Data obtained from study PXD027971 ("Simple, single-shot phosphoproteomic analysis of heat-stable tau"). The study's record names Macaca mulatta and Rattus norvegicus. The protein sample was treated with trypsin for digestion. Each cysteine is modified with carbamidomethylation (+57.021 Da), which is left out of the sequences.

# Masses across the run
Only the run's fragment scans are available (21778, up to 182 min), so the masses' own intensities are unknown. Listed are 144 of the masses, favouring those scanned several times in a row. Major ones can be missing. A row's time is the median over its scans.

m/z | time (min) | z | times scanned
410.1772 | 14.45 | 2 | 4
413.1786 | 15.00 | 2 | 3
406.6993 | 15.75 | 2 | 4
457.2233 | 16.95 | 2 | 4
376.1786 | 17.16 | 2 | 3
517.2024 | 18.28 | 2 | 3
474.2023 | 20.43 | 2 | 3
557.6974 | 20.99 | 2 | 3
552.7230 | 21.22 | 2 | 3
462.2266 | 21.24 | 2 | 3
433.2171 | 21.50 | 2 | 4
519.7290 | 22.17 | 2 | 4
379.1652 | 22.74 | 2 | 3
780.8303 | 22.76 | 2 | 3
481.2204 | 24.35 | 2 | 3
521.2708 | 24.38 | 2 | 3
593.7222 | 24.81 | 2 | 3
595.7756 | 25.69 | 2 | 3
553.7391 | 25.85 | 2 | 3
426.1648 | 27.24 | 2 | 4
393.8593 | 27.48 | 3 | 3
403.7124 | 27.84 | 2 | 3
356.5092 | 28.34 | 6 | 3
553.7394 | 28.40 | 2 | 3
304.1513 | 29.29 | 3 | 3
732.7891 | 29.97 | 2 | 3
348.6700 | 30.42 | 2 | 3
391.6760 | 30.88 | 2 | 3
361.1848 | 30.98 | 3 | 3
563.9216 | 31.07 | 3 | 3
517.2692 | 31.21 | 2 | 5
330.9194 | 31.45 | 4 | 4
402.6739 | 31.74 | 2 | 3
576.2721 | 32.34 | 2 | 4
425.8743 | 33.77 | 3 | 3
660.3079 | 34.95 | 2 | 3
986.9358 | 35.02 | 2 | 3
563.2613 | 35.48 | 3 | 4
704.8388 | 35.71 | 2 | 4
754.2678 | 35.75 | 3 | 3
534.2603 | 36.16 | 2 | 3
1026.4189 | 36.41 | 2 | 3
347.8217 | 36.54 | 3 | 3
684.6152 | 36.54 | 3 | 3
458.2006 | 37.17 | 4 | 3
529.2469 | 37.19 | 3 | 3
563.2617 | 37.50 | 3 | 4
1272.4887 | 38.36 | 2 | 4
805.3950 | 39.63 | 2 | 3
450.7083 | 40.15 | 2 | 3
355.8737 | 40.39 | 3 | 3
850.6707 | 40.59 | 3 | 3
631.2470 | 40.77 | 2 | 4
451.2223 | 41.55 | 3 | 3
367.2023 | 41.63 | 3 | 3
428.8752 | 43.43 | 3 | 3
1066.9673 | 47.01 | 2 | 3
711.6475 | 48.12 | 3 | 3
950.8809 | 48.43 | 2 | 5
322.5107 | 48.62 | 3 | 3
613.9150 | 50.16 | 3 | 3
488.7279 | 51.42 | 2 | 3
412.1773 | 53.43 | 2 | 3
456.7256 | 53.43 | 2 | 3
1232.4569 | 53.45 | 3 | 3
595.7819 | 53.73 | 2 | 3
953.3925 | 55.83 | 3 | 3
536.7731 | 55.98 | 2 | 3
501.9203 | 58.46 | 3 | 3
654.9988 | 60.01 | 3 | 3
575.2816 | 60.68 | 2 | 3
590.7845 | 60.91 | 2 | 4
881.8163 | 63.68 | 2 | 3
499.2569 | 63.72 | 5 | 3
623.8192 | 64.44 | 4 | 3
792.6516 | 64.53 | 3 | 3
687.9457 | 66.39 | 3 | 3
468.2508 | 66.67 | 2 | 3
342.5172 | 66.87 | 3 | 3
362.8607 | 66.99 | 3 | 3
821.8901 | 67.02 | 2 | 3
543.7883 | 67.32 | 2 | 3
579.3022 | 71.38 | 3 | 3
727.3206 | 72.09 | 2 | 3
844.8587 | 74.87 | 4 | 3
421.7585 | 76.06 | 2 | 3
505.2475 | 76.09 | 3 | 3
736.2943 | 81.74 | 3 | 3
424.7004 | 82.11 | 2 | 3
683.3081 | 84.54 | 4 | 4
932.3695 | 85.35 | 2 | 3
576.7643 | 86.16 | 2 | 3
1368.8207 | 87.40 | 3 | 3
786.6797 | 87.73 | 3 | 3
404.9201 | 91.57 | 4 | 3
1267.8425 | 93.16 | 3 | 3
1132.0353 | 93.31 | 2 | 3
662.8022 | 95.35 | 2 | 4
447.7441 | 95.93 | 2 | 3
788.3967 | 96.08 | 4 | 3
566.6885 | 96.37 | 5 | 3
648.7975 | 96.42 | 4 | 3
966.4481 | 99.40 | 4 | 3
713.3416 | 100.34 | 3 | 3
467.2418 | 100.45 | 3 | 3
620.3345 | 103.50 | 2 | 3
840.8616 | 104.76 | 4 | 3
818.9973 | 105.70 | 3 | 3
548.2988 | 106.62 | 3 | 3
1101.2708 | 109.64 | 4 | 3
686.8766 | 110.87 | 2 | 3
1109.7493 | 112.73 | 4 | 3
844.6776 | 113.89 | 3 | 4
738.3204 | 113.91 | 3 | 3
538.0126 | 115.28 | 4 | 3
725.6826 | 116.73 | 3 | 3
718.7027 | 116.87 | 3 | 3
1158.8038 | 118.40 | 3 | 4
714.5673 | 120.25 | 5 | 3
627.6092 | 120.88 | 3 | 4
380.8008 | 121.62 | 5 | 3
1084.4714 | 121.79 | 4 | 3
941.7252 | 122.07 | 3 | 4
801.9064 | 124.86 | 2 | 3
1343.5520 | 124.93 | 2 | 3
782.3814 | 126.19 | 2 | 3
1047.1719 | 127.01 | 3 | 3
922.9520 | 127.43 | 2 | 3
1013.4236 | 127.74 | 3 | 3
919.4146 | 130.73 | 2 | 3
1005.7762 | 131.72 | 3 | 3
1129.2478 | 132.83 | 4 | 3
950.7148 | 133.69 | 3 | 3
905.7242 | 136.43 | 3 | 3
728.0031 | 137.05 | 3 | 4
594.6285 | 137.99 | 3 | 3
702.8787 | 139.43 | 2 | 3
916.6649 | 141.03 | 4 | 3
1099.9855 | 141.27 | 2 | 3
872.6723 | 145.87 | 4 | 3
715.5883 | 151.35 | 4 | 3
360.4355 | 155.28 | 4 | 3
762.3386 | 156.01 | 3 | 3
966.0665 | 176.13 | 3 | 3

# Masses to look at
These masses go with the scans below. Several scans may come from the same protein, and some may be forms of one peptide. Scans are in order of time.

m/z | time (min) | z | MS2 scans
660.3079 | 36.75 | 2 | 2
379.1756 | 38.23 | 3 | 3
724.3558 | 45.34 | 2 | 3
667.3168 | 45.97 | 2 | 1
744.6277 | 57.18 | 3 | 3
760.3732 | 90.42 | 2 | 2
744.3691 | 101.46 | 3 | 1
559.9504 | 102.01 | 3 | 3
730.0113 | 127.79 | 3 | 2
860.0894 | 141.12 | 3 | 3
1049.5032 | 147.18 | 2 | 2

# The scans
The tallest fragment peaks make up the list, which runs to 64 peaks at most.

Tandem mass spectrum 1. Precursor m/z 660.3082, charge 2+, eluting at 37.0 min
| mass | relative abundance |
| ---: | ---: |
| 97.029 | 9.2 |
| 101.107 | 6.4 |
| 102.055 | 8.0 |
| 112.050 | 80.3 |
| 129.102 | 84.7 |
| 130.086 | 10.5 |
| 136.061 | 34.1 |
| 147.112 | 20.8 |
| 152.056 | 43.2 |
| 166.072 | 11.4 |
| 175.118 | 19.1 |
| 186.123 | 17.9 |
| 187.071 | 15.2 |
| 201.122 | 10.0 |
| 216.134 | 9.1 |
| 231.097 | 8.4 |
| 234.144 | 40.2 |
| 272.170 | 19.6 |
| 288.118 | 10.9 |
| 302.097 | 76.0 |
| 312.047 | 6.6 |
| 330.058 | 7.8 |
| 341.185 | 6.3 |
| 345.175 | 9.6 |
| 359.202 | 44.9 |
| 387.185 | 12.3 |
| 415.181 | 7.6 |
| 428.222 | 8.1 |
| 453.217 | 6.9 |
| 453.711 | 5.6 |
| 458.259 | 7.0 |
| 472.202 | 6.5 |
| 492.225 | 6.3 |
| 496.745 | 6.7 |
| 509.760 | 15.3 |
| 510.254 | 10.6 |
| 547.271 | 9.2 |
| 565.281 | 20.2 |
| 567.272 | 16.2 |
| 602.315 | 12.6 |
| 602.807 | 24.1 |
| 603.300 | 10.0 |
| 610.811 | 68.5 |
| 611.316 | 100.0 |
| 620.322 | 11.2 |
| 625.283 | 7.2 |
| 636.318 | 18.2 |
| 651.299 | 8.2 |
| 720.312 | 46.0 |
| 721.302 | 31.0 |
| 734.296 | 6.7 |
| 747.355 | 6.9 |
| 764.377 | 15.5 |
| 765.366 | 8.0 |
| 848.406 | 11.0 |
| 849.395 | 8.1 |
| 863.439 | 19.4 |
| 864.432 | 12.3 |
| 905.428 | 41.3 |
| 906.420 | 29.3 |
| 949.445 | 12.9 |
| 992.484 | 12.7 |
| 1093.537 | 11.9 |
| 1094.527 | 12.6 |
Peptide matches:
#1 ADDLGKGGNEESK: 99%
Source protein: Superoxide dismutase [Cu-Zn] (SOD1, Q8HXQ0)
Annotation:
imm. K: 101.107
imm. E: 102.055
y1-H2O: 129.102
y1-NH3: 130.086
y1: 147.112
b2: 187.071
y2-H2O: 216.134
y2: 234.144
b3: 302.097
y3-H2O: 345.175
a4: 387.185
b4: 415.181
y9^2+: 453.217
b5: 472.202
y4: 492.225
y10^2+: 509.760
y11^2+: 567.272
precursor-H2O^2+: 651.299
y7: 720.312
y8: 848.406
y9: 905.428

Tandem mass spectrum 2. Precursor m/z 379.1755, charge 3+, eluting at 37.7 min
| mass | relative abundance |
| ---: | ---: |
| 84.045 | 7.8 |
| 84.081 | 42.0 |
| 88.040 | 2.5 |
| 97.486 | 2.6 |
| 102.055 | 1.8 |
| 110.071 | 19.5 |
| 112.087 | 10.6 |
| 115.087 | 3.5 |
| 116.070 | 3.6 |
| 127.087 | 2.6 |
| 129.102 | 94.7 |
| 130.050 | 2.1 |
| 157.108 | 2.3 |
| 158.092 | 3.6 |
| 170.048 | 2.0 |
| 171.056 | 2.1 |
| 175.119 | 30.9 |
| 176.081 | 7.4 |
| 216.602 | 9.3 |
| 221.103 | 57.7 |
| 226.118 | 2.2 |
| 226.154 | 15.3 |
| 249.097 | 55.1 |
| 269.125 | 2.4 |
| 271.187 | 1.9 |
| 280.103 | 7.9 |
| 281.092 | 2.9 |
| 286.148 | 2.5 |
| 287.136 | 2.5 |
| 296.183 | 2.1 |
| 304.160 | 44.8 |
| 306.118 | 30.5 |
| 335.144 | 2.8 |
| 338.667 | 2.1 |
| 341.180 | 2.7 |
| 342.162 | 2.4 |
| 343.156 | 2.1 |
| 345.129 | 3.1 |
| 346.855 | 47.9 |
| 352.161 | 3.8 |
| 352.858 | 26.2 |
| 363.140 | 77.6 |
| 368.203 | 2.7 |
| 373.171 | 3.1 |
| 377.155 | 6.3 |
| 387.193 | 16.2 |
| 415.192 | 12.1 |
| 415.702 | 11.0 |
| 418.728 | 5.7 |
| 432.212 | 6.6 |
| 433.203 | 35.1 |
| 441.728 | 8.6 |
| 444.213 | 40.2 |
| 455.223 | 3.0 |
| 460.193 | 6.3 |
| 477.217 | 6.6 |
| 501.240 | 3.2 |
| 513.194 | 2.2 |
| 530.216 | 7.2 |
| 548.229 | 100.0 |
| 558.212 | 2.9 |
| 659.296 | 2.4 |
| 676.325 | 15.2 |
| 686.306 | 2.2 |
Peptide matches:
#1 [Gln->pyro-Glu]-QHGGPKDEER: 99%
Source protein: Superoxide dismutase [Cu-Zn] (SOD1, Q8HXQ0)
Annotation:
a1: 84.045
imm. K-NH3: 84.081
imm. D: 88.040
imm. E: 102.055
imm. H: 110.071
imm. R-NH3: 112.087
y1-H2O: 157.108
y1-NH3: 158.092
y1: 175.119
a2: 221.103
int PK: 226.154
b2: 249.097
y2-H2O: 286.148
y2-NH3: 287.136
y2: 304.160
b3: 306.118
a4: 335.144
y5^2+: 338.667
int PKD: 341.180
y9^3+: 342.162
b7-H2O^2+: 343.156
b4-H2O: 345.129
b7^2+: 352.161
b4: 363.140
precursor-H2O^3+: 373.171
y6^2+: 387.193
y3-H2O: 415.192
y7^2+: 415.702
y3: 433.203
y8^2+: 444.213
b5: 460.193
y4-H2O: 530.216
y4: 548.229
y5-NH3: 659.296
y5: 676.325

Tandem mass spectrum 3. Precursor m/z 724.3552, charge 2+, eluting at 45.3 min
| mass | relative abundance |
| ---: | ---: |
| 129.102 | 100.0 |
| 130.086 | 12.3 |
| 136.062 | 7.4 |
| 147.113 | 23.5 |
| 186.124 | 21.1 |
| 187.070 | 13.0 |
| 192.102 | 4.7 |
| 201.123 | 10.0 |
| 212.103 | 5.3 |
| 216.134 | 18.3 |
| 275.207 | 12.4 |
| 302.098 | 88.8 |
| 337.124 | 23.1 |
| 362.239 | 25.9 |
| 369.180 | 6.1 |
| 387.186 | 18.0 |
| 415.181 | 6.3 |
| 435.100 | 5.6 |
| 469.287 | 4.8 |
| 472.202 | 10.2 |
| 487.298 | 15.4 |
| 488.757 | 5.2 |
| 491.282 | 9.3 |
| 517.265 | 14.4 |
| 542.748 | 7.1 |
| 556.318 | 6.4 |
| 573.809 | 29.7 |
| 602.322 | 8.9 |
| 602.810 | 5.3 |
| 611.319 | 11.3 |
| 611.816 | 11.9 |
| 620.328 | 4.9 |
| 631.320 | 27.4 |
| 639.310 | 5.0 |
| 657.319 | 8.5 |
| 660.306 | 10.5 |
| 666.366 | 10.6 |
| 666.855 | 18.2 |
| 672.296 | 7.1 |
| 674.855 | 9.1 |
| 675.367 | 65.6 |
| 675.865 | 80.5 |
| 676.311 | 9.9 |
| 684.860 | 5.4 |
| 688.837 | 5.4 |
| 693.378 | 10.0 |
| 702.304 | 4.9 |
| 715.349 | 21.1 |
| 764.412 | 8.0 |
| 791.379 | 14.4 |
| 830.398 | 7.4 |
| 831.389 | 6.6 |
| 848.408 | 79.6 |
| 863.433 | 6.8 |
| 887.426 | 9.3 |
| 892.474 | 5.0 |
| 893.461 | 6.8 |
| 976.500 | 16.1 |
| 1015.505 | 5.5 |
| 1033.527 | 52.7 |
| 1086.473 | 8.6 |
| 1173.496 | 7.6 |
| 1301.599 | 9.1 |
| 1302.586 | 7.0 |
Compared with scan 1, the neutral mass is about 128.09 Da heavier. Recurring here: scan 1's b2, b3, b4, b5 and y1. Shifted by that mass: scan 1's y2 to 362.239 (y3 here), y4 to 620.328 (y5 here), y7 to 848.408 (y8 here), y8 to 976.500 (y9 here), y9 to 1033.527 (y10 here).
Peptide matches:
#1 ADDLGKGGNEESKK: 99%
Source protein: Superoxide dismutase [Cu-Zn] (SOD1, Q8HXQ0)
Annotation:
y1-H2O: 129.102
y1-NH3: 130.086
y1: 147.113
int GK: 186.124
b2: 187.070
int SK: 216.134
y2: 275.207
b3: 302.098
y3: 362.239
a4: 387.186
b4: 415.181
b5: 472.202
y9^2+: 488.757
y4: 491.282
y10^2+: 517.265
y11^2+: 573.809
y5: 620.328
y12^2+: 631.320
b7-H2O: 639.310
b7: 657.319
y13^2+: 688.837
precursor-H2O^2+: 715.349
y7: 791.379
y8-H2O: 830.398
y8-NH3: 831.389
y8: 848.408
y9: 976.500
y10-H2O: 1015.505
y10: 1033.527
b11: 1086.473
b12: 1173.496
b13: 1301.599

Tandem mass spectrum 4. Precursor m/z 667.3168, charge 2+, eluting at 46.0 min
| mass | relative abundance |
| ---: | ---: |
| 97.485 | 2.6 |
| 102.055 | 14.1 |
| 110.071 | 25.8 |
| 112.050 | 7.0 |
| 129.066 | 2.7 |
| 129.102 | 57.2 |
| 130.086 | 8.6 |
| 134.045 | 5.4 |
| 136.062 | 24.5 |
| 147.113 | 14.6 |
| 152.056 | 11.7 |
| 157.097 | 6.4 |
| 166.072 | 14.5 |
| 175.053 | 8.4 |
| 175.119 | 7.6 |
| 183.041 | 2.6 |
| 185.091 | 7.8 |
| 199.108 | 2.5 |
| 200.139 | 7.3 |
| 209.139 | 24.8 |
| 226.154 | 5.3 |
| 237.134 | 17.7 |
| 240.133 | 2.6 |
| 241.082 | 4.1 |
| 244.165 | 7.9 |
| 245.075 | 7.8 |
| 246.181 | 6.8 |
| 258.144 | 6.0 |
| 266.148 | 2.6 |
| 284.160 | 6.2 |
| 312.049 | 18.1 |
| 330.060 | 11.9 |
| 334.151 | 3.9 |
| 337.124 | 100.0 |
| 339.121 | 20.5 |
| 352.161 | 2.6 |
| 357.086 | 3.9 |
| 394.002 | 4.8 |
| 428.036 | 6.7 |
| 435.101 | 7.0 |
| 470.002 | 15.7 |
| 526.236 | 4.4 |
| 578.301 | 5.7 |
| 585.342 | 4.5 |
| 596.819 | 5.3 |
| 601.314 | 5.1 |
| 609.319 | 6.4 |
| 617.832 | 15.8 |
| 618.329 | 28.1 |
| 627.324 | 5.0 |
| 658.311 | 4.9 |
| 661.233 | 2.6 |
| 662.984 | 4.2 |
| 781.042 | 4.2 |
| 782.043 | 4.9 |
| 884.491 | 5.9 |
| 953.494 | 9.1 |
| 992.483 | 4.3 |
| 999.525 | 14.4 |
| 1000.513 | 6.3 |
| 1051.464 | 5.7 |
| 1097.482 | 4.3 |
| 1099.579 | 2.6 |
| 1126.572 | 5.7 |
Peptide matches:
#1 HVDSLSQRS[Phospho]PK: 40%
#2 HVDS[Phospho]LSQRSPK: 30%
#3 HVDSLS[Phospho]QRSPK: 20%
Source protein: Septin 9 (SEPTIN9, A0A1D5RAF7)
Annotation (top candidate):
imm. H: 110.071
y1-H2O: 129.102
y1-NH3: 130.086
y1: 147.113
a2: 209.139
y2-H2O: 226.154
b2: 237.134
y2: 244.165
b3-H2O: 334.151
b3: 352.161
precursor-H3PO4^2+: 618.329
precursor-H2O^2+: 658.311
y8-H3PO4: 884.491
b9-H3PO4: 992.483
y9-H3PO4: 999.525

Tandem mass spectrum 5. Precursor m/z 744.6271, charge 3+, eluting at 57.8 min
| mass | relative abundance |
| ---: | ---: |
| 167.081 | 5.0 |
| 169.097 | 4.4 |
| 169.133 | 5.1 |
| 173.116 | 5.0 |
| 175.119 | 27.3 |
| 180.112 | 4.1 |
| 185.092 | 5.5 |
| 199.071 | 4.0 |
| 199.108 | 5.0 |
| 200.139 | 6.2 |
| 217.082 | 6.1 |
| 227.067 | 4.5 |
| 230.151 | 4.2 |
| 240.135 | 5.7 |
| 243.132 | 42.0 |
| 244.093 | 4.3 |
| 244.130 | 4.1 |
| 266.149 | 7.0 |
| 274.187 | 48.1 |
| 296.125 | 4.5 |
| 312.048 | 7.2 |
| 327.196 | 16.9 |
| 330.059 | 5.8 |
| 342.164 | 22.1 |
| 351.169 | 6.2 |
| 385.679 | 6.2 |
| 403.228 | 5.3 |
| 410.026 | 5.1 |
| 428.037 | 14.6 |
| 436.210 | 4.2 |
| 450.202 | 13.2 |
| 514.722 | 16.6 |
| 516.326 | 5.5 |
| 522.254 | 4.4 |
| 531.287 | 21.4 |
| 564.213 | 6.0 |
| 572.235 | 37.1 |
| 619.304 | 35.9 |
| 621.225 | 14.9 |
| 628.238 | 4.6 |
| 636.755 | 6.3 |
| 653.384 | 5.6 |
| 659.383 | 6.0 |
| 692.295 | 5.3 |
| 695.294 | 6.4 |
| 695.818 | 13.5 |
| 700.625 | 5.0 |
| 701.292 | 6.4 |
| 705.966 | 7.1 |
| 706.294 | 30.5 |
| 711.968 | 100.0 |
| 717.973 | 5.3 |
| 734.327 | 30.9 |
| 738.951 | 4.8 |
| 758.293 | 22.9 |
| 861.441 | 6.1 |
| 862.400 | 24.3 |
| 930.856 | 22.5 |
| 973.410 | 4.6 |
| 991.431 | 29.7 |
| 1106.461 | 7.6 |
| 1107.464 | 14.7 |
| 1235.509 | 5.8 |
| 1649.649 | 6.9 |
Peptide matches:
#1 RRGDSES[Phospho]EEDEQDSEEVR: 60%
#2 RRGDS[Phospho]ESEEDEQDSEEVR: 40%
Source protein: Torsin-1A (C15H9orf78, F7GVG2)
Annotation (top candidate):
y1: 175.119
int SE-H2O: 199.071
int SE: 217.082
b4^2+: 243.132
int QD: 244.093
y2: 274.187
b6-H2O^2+: 342.164
b6^2+: 351.169
b7-H3PO4^2+: 385.679
y3: 403.228
b8-H3PO4^2+: 450.202
b9-H3PO4^2+: 514.722
b10-H3PO4^2+: 572.235
y5: 619.304
b10^2+: 621.225
b11-H3PO4^2+: 636.755
precursor-H3PO4^3+: 711.968
y6: 734.327
precursor-NH3^3+: 738.951
b13-H3PO4^2+: 758.293
y7: 862.400
b16-H3PO4^2+: 930.856
y8-H2O: 973.410
y8: 991.431
y9: 1106.461
y10: 1235.509
y14-H3PO4: 1649.649

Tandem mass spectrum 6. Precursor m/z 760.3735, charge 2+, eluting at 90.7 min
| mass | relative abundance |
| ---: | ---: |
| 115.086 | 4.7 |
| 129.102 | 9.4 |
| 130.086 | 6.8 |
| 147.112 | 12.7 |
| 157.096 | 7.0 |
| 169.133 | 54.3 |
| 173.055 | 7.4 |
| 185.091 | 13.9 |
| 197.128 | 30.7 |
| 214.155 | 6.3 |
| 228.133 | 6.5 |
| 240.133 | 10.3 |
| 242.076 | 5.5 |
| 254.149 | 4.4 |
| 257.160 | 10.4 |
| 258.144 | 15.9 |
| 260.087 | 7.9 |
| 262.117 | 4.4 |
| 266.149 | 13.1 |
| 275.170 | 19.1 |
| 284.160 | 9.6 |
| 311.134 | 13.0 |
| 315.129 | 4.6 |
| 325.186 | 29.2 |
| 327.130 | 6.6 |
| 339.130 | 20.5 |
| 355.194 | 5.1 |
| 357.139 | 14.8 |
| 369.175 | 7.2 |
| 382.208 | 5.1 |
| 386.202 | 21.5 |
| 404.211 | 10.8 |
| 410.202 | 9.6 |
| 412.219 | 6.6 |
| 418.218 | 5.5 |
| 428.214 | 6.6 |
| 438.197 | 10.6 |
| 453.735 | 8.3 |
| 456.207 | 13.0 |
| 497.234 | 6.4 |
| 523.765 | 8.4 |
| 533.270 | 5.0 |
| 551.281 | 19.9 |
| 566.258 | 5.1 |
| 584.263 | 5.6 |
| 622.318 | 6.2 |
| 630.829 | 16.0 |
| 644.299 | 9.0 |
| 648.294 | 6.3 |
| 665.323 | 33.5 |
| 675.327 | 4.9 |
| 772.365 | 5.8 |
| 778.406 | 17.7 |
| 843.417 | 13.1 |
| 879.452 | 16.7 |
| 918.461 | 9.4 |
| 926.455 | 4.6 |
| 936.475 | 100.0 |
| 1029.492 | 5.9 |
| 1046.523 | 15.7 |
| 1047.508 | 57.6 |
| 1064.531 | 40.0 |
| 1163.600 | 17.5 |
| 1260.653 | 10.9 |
Peptide matches:
#1 GDSPVQGTINFEQK: 99%
Source protein: Superoxide dismutase [Cu-Zn] (SOD1, Q8HXQ0)
Annotation:
y1-H2O: 129.102
y1-NH3: 130.086
y1: 147.112
int SP-CO: 157.096
int PV-CO: 169.133
b2: 173.055
int SP: 185.091
int PV: 197.128
int VQ: 228.133
b3-H2O: 242.076
y2-H2O: 257.160
y2-NH3: 258.144
b3: 260.087
int NF: 262.117
int SPV-H2O: 266.149
y2: 275.170
int SPV: 284.160
int PVQ: 325.186
b4-H2O: 339.130
b4: 357.139
int PVQG: 382.208
y3-H2O: 386.202
y3: 404.211
int SPVQ: 412.219
a5: 428.214
b5-H2O: 438.197
b5: 456.207
y9-H2O^2+: 523.765
y4-H2O: 533.270
y4: 551.281
b6-H2O: 566.258
b6: 584.263
y11-NH3^2+: 622.318
y11^2+: 630.829
y5-NH3: 648.294
y5: 665.323
y6: 778.406
y7: 879.452
y8-H2O: 918.461
y8: 936.475
y9-H2O: 1046.523
y9-NH3: 1047.508
y9: 1064.531
y10: 1163.600
y11: 1260.653

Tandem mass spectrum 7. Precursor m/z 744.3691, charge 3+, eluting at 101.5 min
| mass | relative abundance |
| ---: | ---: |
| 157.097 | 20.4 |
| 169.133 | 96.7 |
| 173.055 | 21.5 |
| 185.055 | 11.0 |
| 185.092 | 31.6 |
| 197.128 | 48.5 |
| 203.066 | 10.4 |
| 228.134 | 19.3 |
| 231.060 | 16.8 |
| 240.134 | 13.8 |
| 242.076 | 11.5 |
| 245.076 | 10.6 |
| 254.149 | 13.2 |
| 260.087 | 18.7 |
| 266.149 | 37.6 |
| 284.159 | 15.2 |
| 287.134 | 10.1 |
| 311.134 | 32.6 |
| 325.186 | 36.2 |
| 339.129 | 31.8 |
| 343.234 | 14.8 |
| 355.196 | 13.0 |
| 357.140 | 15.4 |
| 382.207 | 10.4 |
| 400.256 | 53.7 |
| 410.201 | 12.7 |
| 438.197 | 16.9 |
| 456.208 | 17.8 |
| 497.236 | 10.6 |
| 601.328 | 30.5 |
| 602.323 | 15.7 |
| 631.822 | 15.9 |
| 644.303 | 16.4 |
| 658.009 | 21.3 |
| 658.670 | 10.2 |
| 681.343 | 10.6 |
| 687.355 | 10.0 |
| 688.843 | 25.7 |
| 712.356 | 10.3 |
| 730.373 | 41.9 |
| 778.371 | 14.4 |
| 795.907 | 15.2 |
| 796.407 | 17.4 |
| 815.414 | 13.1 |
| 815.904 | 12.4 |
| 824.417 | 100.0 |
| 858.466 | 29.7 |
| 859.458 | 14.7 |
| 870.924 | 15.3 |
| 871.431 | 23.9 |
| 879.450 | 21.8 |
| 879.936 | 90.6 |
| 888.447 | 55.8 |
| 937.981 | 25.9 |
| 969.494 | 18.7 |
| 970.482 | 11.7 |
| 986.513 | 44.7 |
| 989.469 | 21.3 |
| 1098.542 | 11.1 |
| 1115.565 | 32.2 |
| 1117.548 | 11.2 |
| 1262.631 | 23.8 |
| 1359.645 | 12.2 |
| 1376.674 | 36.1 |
Compared with scan 6, the neutral mass is about 711.35 Da heavier. The peaks in common include scan 6's b2, b3, b4 and b5. Moved by the same mass: that scan's y1 to 858.466 (y8 here), y3 to 1115.565 (y10 here), y4 to 1262.631 (y11 here), y5 to 1376.674 (y12 here).
Peptide matches:
#1 GDSPVQGTINFEQKESNGPVK: 99%
Source protein: Superoxide dismutase [Cu-Zn] (SOD1, Q8HXQ0)
Annotation:
int SP-CO: 157.097
int PV-CO: 169.133
b2: 173.055
int DS-H2O: 185.055
int SP: 185.092
int PV: 197.128
int DS: 203.066
int VQ: 228.134
b3-H2O: 242.076
int GPV: 254.149
b3: 260.087
int SPV-H2O: 266.149
int SPV: 284.159
int QGT: 287.134
int PVQ: 325.186
b4-H2O: 339.129
y3: 343.234
b4: 357.140
int PVQG: 382.207
y4: 400.256
b5-H2O: 438.197
b5: 456.208
y6: 601.328
y11^2+: 631.822
y18^3+: 658.009
y12^2+: 688.843
y7-H2O: 712.356
y7: 730.373
y14^2+: 795.907
y14^2+ 13C: 796.407
y15-H2O^2+: 815.414
y15^2+: 824.417
y8: 858.466
y16-H2O^2+: 879.450
y16-NH3^2+: 879.936
y16^2+: 888.447
y17^2+: 937.981
y9-NH3: 969.494
y10: 1115.565
y11: 1262.631
y12-NH3: 1359.645
y12: 1376.674

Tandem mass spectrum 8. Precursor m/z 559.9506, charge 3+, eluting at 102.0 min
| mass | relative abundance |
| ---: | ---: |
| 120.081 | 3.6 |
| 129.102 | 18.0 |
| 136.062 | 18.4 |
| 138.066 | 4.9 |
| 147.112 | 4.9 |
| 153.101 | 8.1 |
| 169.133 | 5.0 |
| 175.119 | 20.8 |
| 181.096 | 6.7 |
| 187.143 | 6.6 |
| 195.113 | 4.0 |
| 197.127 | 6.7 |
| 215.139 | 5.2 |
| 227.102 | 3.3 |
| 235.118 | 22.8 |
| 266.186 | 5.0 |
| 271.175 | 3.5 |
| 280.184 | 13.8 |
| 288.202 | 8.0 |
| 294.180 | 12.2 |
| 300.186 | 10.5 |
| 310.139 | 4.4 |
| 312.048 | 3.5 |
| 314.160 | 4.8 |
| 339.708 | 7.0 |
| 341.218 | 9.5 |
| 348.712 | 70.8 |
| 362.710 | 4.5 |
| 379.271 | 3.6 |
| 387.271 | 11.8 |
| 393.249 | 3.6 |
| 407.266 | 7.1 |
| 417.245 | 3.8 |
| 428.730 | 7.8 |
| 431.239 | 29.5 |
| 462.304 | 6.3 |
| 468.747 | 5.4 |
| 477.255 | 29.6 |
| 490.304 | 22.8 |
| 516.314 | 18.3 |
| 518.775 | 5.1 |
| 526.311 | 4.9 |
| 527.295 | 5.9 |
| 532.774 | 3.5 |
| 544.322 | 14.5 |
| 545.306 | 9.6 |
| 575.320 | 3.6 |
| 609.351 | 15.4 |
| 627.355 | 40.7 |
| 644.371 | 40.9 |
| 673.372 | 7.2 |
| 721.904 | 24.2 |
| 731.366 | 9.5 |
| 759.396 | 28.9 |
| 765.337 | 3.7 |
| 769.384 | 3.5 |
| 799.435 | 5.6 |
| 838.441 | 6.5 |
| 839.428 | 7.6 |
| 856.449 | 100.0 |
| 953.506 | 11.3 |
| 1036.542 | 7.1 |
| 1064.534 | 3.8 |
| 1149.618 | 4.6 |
Peptide matches:
#1 HPPVLT[Phospho]PPDQEVIR: 99%
Source protein: Protein kinase C (PRKCB, H9FX30)
Annotation:
int PV-CO: 169.133
y1: 175.119
int PP: 195.113
int PV: 197.127
b2: 235.118
y2-NH3: 271.175
y2: 288.202
int PPV: 294.180
int PPD: 310.139
b3-H2O: 314.160
b7-H3PO4^2+: 362.710
y3: 387.271
int PPVL: 407.266
y7^2+: 428.730
b4: 431.239
b9-H3PO4^2+: 468.747
y8^2+: 477.255
y4: 516.314
y9-H3PO4^2+: 518.775
b5-H2O: 526.311
precursor-H3PO4^3+: 527.295
b10-H3PO4^2+: 532.774
b5: 544.322
y10-H3PO4^2+: 575.320
b6-H3PO4: 627.355
y5: 644.371
y12-H3PO4^2+: 673.372
y13-H3PO4^2+: 721.904
y6: 759.396
y7-H2O: 838.441
y7-NH3: 839.428
y7: 856.449
y8: 953.506
y9-H3PO4: 1036.542
y10-H3PO4: 1149.618

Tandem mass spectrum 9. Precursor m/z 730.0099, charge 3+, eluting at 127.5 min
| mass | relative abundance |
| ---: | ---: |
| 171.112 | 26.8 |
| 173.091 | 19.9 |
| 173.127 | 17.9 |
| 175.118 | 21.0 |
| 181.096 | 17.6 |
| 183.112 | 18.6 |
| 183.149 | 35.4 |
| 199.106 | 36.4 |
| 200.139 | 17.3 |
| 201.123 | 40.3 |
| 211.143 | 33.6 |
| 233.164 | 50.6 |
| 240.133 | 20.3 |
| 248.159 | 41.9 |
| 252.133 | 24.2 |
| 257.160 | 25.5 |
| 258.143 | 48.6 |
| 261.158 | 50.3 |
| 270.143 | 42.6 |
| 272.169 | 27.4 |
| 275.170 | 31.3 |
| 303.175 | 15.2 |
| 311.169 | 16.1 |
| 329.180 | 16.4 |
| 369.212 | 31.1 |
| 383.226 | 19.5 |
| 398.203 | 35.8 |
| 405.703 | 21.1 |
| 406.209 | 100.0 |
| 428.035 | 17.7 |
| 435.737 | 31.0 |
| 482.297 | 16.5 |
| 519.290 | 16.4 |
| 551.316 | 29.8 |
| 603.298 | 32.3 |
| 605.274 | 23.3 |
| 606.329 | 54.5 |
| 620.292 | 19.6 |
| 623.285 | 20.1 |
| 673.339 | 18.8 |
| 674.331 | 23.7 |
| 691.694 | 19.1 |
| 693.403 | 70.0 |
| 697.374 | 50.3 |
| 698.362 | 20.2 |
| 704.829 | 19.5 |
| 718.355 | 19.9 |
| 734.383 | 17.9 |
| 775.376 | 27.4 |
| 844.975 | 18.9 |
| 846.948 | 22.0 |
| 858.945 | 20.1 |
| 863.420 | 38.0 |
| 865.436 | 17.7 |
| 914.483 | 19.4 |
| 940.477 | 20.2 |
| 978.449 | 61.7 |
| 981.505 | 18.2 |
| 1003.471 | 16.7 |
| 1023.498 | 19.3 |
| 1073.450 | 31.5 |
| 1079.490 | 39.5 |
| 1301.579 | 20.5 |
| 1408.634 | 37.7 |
Peptide matches:
#1 LPTAVSLYS[Phospho]PTDEQSIMQK: 98%
Source protein: Protein piccolo (PCLO, F7HKA9)
Annotation:
a2: 183.149
b2: 211.143
int PTA-H2O: 252.133
y2-H2O: 257.160
y2-NH3: 258.143
int PTA: 270.143
y2: 275.170
int QSI-H2O: 311.169
int QSI: 329.180
int PTAV: 369.212
b4: 383.226
y3: 406.209
b5: 482.297
y4: 519.290
b6-H2O: 551.316
y5: 606.329
y11-H3PO4^2+: 623.285
y12-H3PO4^2+: 704.829
y6: 734.383
y7: 863.420
b9-H3PO4: 914.483
y8: 978.449
y9: 1079.490
y12-H3PO4: 1408.634

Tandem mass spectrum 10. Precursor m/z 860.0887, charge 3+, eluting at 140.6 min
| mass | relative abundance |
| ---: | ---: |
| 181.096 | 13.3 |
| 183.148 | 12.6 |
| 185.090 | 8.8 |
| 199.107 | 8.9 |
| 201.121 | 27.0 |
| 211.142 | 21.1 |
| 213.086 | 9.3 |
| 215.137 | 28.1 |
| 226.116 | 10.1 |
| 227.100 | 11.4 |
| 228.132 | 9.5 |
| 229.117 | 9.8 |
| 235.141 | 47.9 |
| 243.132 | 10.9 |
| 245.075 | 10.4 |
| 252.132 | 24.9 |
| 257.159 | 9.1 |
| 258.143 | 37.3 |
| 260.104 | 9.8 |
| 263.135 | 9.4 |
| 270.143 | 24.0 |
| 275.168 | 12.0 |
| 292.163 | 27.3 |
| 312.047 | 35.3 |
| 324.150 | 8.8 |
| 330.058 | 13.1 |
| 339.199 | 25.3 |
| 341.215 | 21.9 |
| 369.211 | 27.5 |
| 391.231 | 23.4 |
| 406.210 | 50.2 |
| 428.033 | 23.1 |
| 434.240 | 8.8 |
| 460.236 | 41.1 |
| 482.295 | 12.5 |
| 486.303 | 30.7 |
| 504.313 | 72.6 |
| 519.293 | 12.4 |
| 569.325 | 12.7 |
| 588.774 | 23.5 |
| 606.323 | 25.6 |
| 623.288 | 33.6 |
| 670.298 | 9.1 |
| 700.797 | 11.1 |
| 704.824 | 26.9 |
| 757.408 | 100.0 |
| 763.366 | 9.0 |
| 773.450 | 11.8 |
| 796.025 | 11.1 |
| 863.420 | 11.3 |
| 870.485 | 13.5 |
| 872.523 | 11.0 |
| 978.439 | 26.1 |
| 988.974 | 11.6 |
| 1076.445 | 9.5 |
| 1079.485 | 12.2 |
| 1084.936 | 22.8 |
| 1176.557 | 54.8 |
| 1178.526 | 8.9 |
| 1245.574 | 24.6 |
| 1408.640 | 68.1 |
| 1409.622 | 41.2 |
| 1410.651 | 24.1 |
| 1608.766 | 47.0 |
Against scan 9, the neutral mass is about 390.24 Da heavier. Shared peaks include that scan's y2, y3, y4, y5, y7, y8 and y9. Moved by the same mass: scan 9's b4 to 773.450 (b7 here), b5 to 872.523 (b8 here).
Peptide matches:
#1 VYKLPTAVSLYS[Phospho]PTDEQSIMQK: 98%
Source protein: Protein piccolo (PCLO, F7HKA9)
Annotation:
int PT-H2O: 181.096
int LP-CO: 183.148
int PT: 199.107
int SL: 201.121
int LP: 211.142
a2: 235.141
int DE: 245.075
int PTA-H2O: 252.132
y2-H2O: 257.159
y2-NH3: 258.143
int MQ: 260.104
b2: 263.135
int PTA: 270.143
y2: 275.168
int YK: 292.163
int PTAV: 369.211
b3: 391.231
y3: 406.210
b4-H2O: 486.303
b4: 504.313
y4: 519.293
int PTAVSL: 569.325
y10^2+: 588.774
y5: 606.323
y11-H3PO4^2+: 623.288
y12-H3PO4^2+: 704.824
b7: 773.450
y7: 863.420
b8: 872.523
y8: 978.439
y18-H3PO4^2+: 988.974
y9: 1079.485
y10: 1176.557
y11-H3PO4: 1245.574
y12-H3PO4: 1408.640
y14-H3PO4: 1608.766

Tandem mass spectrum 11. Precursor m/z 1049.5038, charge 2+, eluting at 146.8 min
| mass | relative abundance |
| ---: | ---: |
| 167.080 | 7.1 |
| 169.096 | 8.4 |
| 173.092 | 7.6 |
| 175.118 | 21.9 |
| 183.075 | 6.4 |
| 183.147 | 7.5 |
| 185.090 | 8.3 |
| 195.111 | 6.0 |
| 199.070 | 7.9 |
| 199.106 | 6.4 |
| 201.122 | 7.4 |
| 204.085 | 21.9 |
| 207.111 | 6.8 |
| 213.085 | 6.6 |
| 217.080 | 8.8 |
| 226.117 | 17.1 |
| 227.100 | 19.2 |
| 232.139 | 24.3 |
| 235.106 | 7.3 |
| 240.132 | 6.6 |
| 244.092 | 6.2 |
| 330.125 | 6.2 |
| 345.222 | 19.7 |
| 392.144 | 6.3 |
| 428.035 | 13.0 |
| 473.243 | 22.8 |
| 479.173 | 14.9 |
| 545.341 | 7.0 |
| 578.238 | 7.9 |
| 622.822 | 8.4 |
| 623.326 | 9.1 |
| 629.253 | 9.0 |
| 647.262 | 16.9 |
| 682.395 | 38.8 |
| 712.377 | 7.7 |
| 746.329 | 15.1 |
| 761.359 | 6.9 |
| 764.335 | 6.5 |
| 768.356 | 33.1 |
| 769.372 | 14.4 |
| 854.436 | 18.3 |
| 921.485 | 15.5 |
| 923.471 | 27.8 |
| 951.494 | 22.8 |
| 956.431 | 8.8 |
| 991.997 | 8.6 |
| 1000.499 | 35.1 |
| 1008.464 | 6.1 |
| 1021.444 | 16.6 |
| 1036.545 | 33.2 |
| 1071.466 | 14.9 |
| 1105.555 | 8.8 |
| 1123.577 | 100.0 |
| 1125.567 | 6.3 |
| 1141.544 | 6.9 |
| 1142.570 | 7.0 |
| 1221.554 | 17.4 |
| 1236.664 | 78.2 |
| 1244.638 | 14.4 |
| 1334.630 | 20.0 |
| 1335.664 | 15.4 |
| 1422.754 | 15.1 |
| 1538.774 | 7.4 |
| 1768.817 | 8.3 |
Peptide matches:
#1 VSFEDSVISLS[Phospho]GDHSIIGR: 90%
Source protein: Superoxide dismutase [Cu-Zn] (SOD1, Q8HXQ0)
Annotation:
b2-H2O: 169.096
y1: 175.118
int IS: 201.122
int SF-CO: 207.111
y2: 232.139
int SF: 235.106
y3: 345.222
int FED: 392.144
int SFED: 479.173
y5: 545.341
b5: 578.238
b6-H2O: 647.262
y6: 682.395
b7-H2O: 746.329
b7: 764.335
y8: 854.436
y9-H3PO4: 923.471
y17^2+: 956.431
precursor-H3PO4^2+: 1000.499
y9: 1021.444
y10-H3PO4: 1036.545
y11-H3PO4: 1123.577
y11: 1221.554
y12-H3PO4: 1236.664
y12: 1334.630
y14-H3PO4: 1422.754

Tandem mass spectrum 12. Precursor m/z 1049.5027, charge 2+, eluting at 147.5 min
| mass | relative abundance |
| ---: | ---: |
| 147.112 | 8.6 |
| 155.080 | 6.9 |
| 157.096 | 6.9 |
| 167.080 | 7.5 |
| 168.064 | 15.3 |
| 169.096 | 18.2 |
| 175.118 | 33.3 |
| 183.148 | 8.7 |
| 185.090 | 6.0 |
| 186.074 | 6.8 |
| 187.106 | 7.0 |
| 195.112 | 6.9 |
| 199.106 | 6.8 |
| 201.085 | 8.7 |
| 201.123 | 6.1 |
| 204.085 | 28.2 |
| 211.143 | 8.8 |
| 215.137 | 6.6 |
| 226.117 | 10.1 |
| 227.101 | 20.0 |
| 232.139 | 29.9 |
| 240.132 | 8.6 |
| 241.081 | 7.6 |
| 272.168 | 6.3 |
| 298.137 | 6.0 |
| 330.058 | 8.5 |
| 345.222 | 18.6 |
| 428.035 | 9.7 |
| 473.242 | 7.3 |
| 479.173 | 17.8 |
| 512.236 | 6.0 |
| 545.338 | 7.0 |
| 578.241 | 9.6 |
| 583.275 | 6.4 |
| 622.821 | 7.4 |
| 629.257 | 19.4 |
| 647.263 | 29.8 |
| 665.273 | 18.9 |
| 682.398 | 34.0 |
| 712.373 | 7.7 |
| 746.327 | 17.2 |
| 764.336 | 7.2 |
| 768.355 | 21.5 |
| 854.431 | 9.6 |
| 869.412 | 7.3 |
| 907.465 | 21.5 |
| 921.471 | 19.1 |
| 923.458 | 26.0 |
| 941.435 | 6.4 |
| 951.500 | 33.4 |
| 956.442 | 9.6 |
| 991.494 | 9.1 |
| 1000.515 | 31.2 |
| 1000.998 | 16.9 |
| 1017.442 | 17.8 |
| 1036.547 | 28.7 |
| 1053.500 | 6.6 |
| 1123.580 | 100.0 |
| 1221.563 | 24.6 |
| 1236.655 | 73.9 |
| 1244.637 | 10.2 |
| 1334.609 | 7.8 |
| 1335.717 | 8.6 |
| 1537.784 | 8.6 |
The same precursor as scan 11. Recurring here: scan 11's y1, y2, y3, y5, y6, y8, y11 and y17^2+.
Peptide matches:
#1 VSFEDSVISLS[Phospho]GDHSIIGR: 90%
Source protein: Superoxide dismutase [Cu-Zn] (SOD1, Q8HXQ0)
Annotation:
b2-H2O: 169.096
y1: 175.118
b2: 187.106
int IS: 201.123
y2: 232.139
y3: 345.222
int SFED: 479.173
y5: 545.338
b5: 578.241
b6-H2O: 647.263
b6: 665.273
y6: 682.398
b7-H2O: 746.327
b7: 764.336
y8: 854.431
y9-H3PO4: 923.458
y17^2+: 956.442
y10-H3PO4: 1036.547
y11-H3PO4: 1123.580
y11: 1221.563
y12-H3PO4: 1236.655
y13-H3PO4: 1335.717
y15-H3PO4: 1537.784

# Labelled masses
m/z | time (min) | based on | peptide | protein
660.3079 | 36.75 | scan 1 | ADDLGKGGNEESK | SOD1
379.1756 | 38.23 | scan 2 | [Gln->pyro-Glu]-QHGGPKDEER | SOD1
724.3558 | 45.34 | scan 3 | ADDLGKGGNEESKK | SOD1
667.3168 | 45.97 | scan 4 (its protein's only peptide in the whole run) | HVDSLSQRS[Phospho]PK (site uncertain) | SEPTIN9 (rests on one peptide)
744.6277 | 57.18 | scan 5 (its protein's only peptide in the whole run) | RRGDSES[Phospho]EEDEQDSEEVR (site uncertain) | C15H9orf78 (rests on one peptide)
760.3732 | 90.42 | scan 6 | GDSPVQGTINFEQK | SOD1
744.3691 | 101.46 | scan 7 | GDSPVQGTINFEQKESNGPVK | SOD1
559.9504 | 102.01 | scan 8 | HPPVLT[Phospho]PPDQEVIR | PRKCB
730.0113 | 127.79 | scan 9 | LPTAVSLYS[Phospho]PTDEQSIMQK | PCLO
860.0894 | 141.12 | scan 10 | VYKLPTAVSLYS[Phospho]PTDEQSIMQK | PCLO
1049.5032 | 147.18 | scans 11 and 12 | VSFEDSVISLS[Phospho]GDHSIIGR | SOD1

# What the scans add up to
- Scans 1, 2, 3, 6, 7, 11 and 12: 6 peptides of Superoxide dismutase [Cu-Zn] (SOD1, Q8HXQ0). These scans cover residues 11-31, 71-80, 98-116 and 124-137 of its 154 residues.
- Scans 9 and 10: 2 peptides of Protein piccolo (PCLO, F7HKA9). These scans cover residues 1861-1882 of its 5181 residues.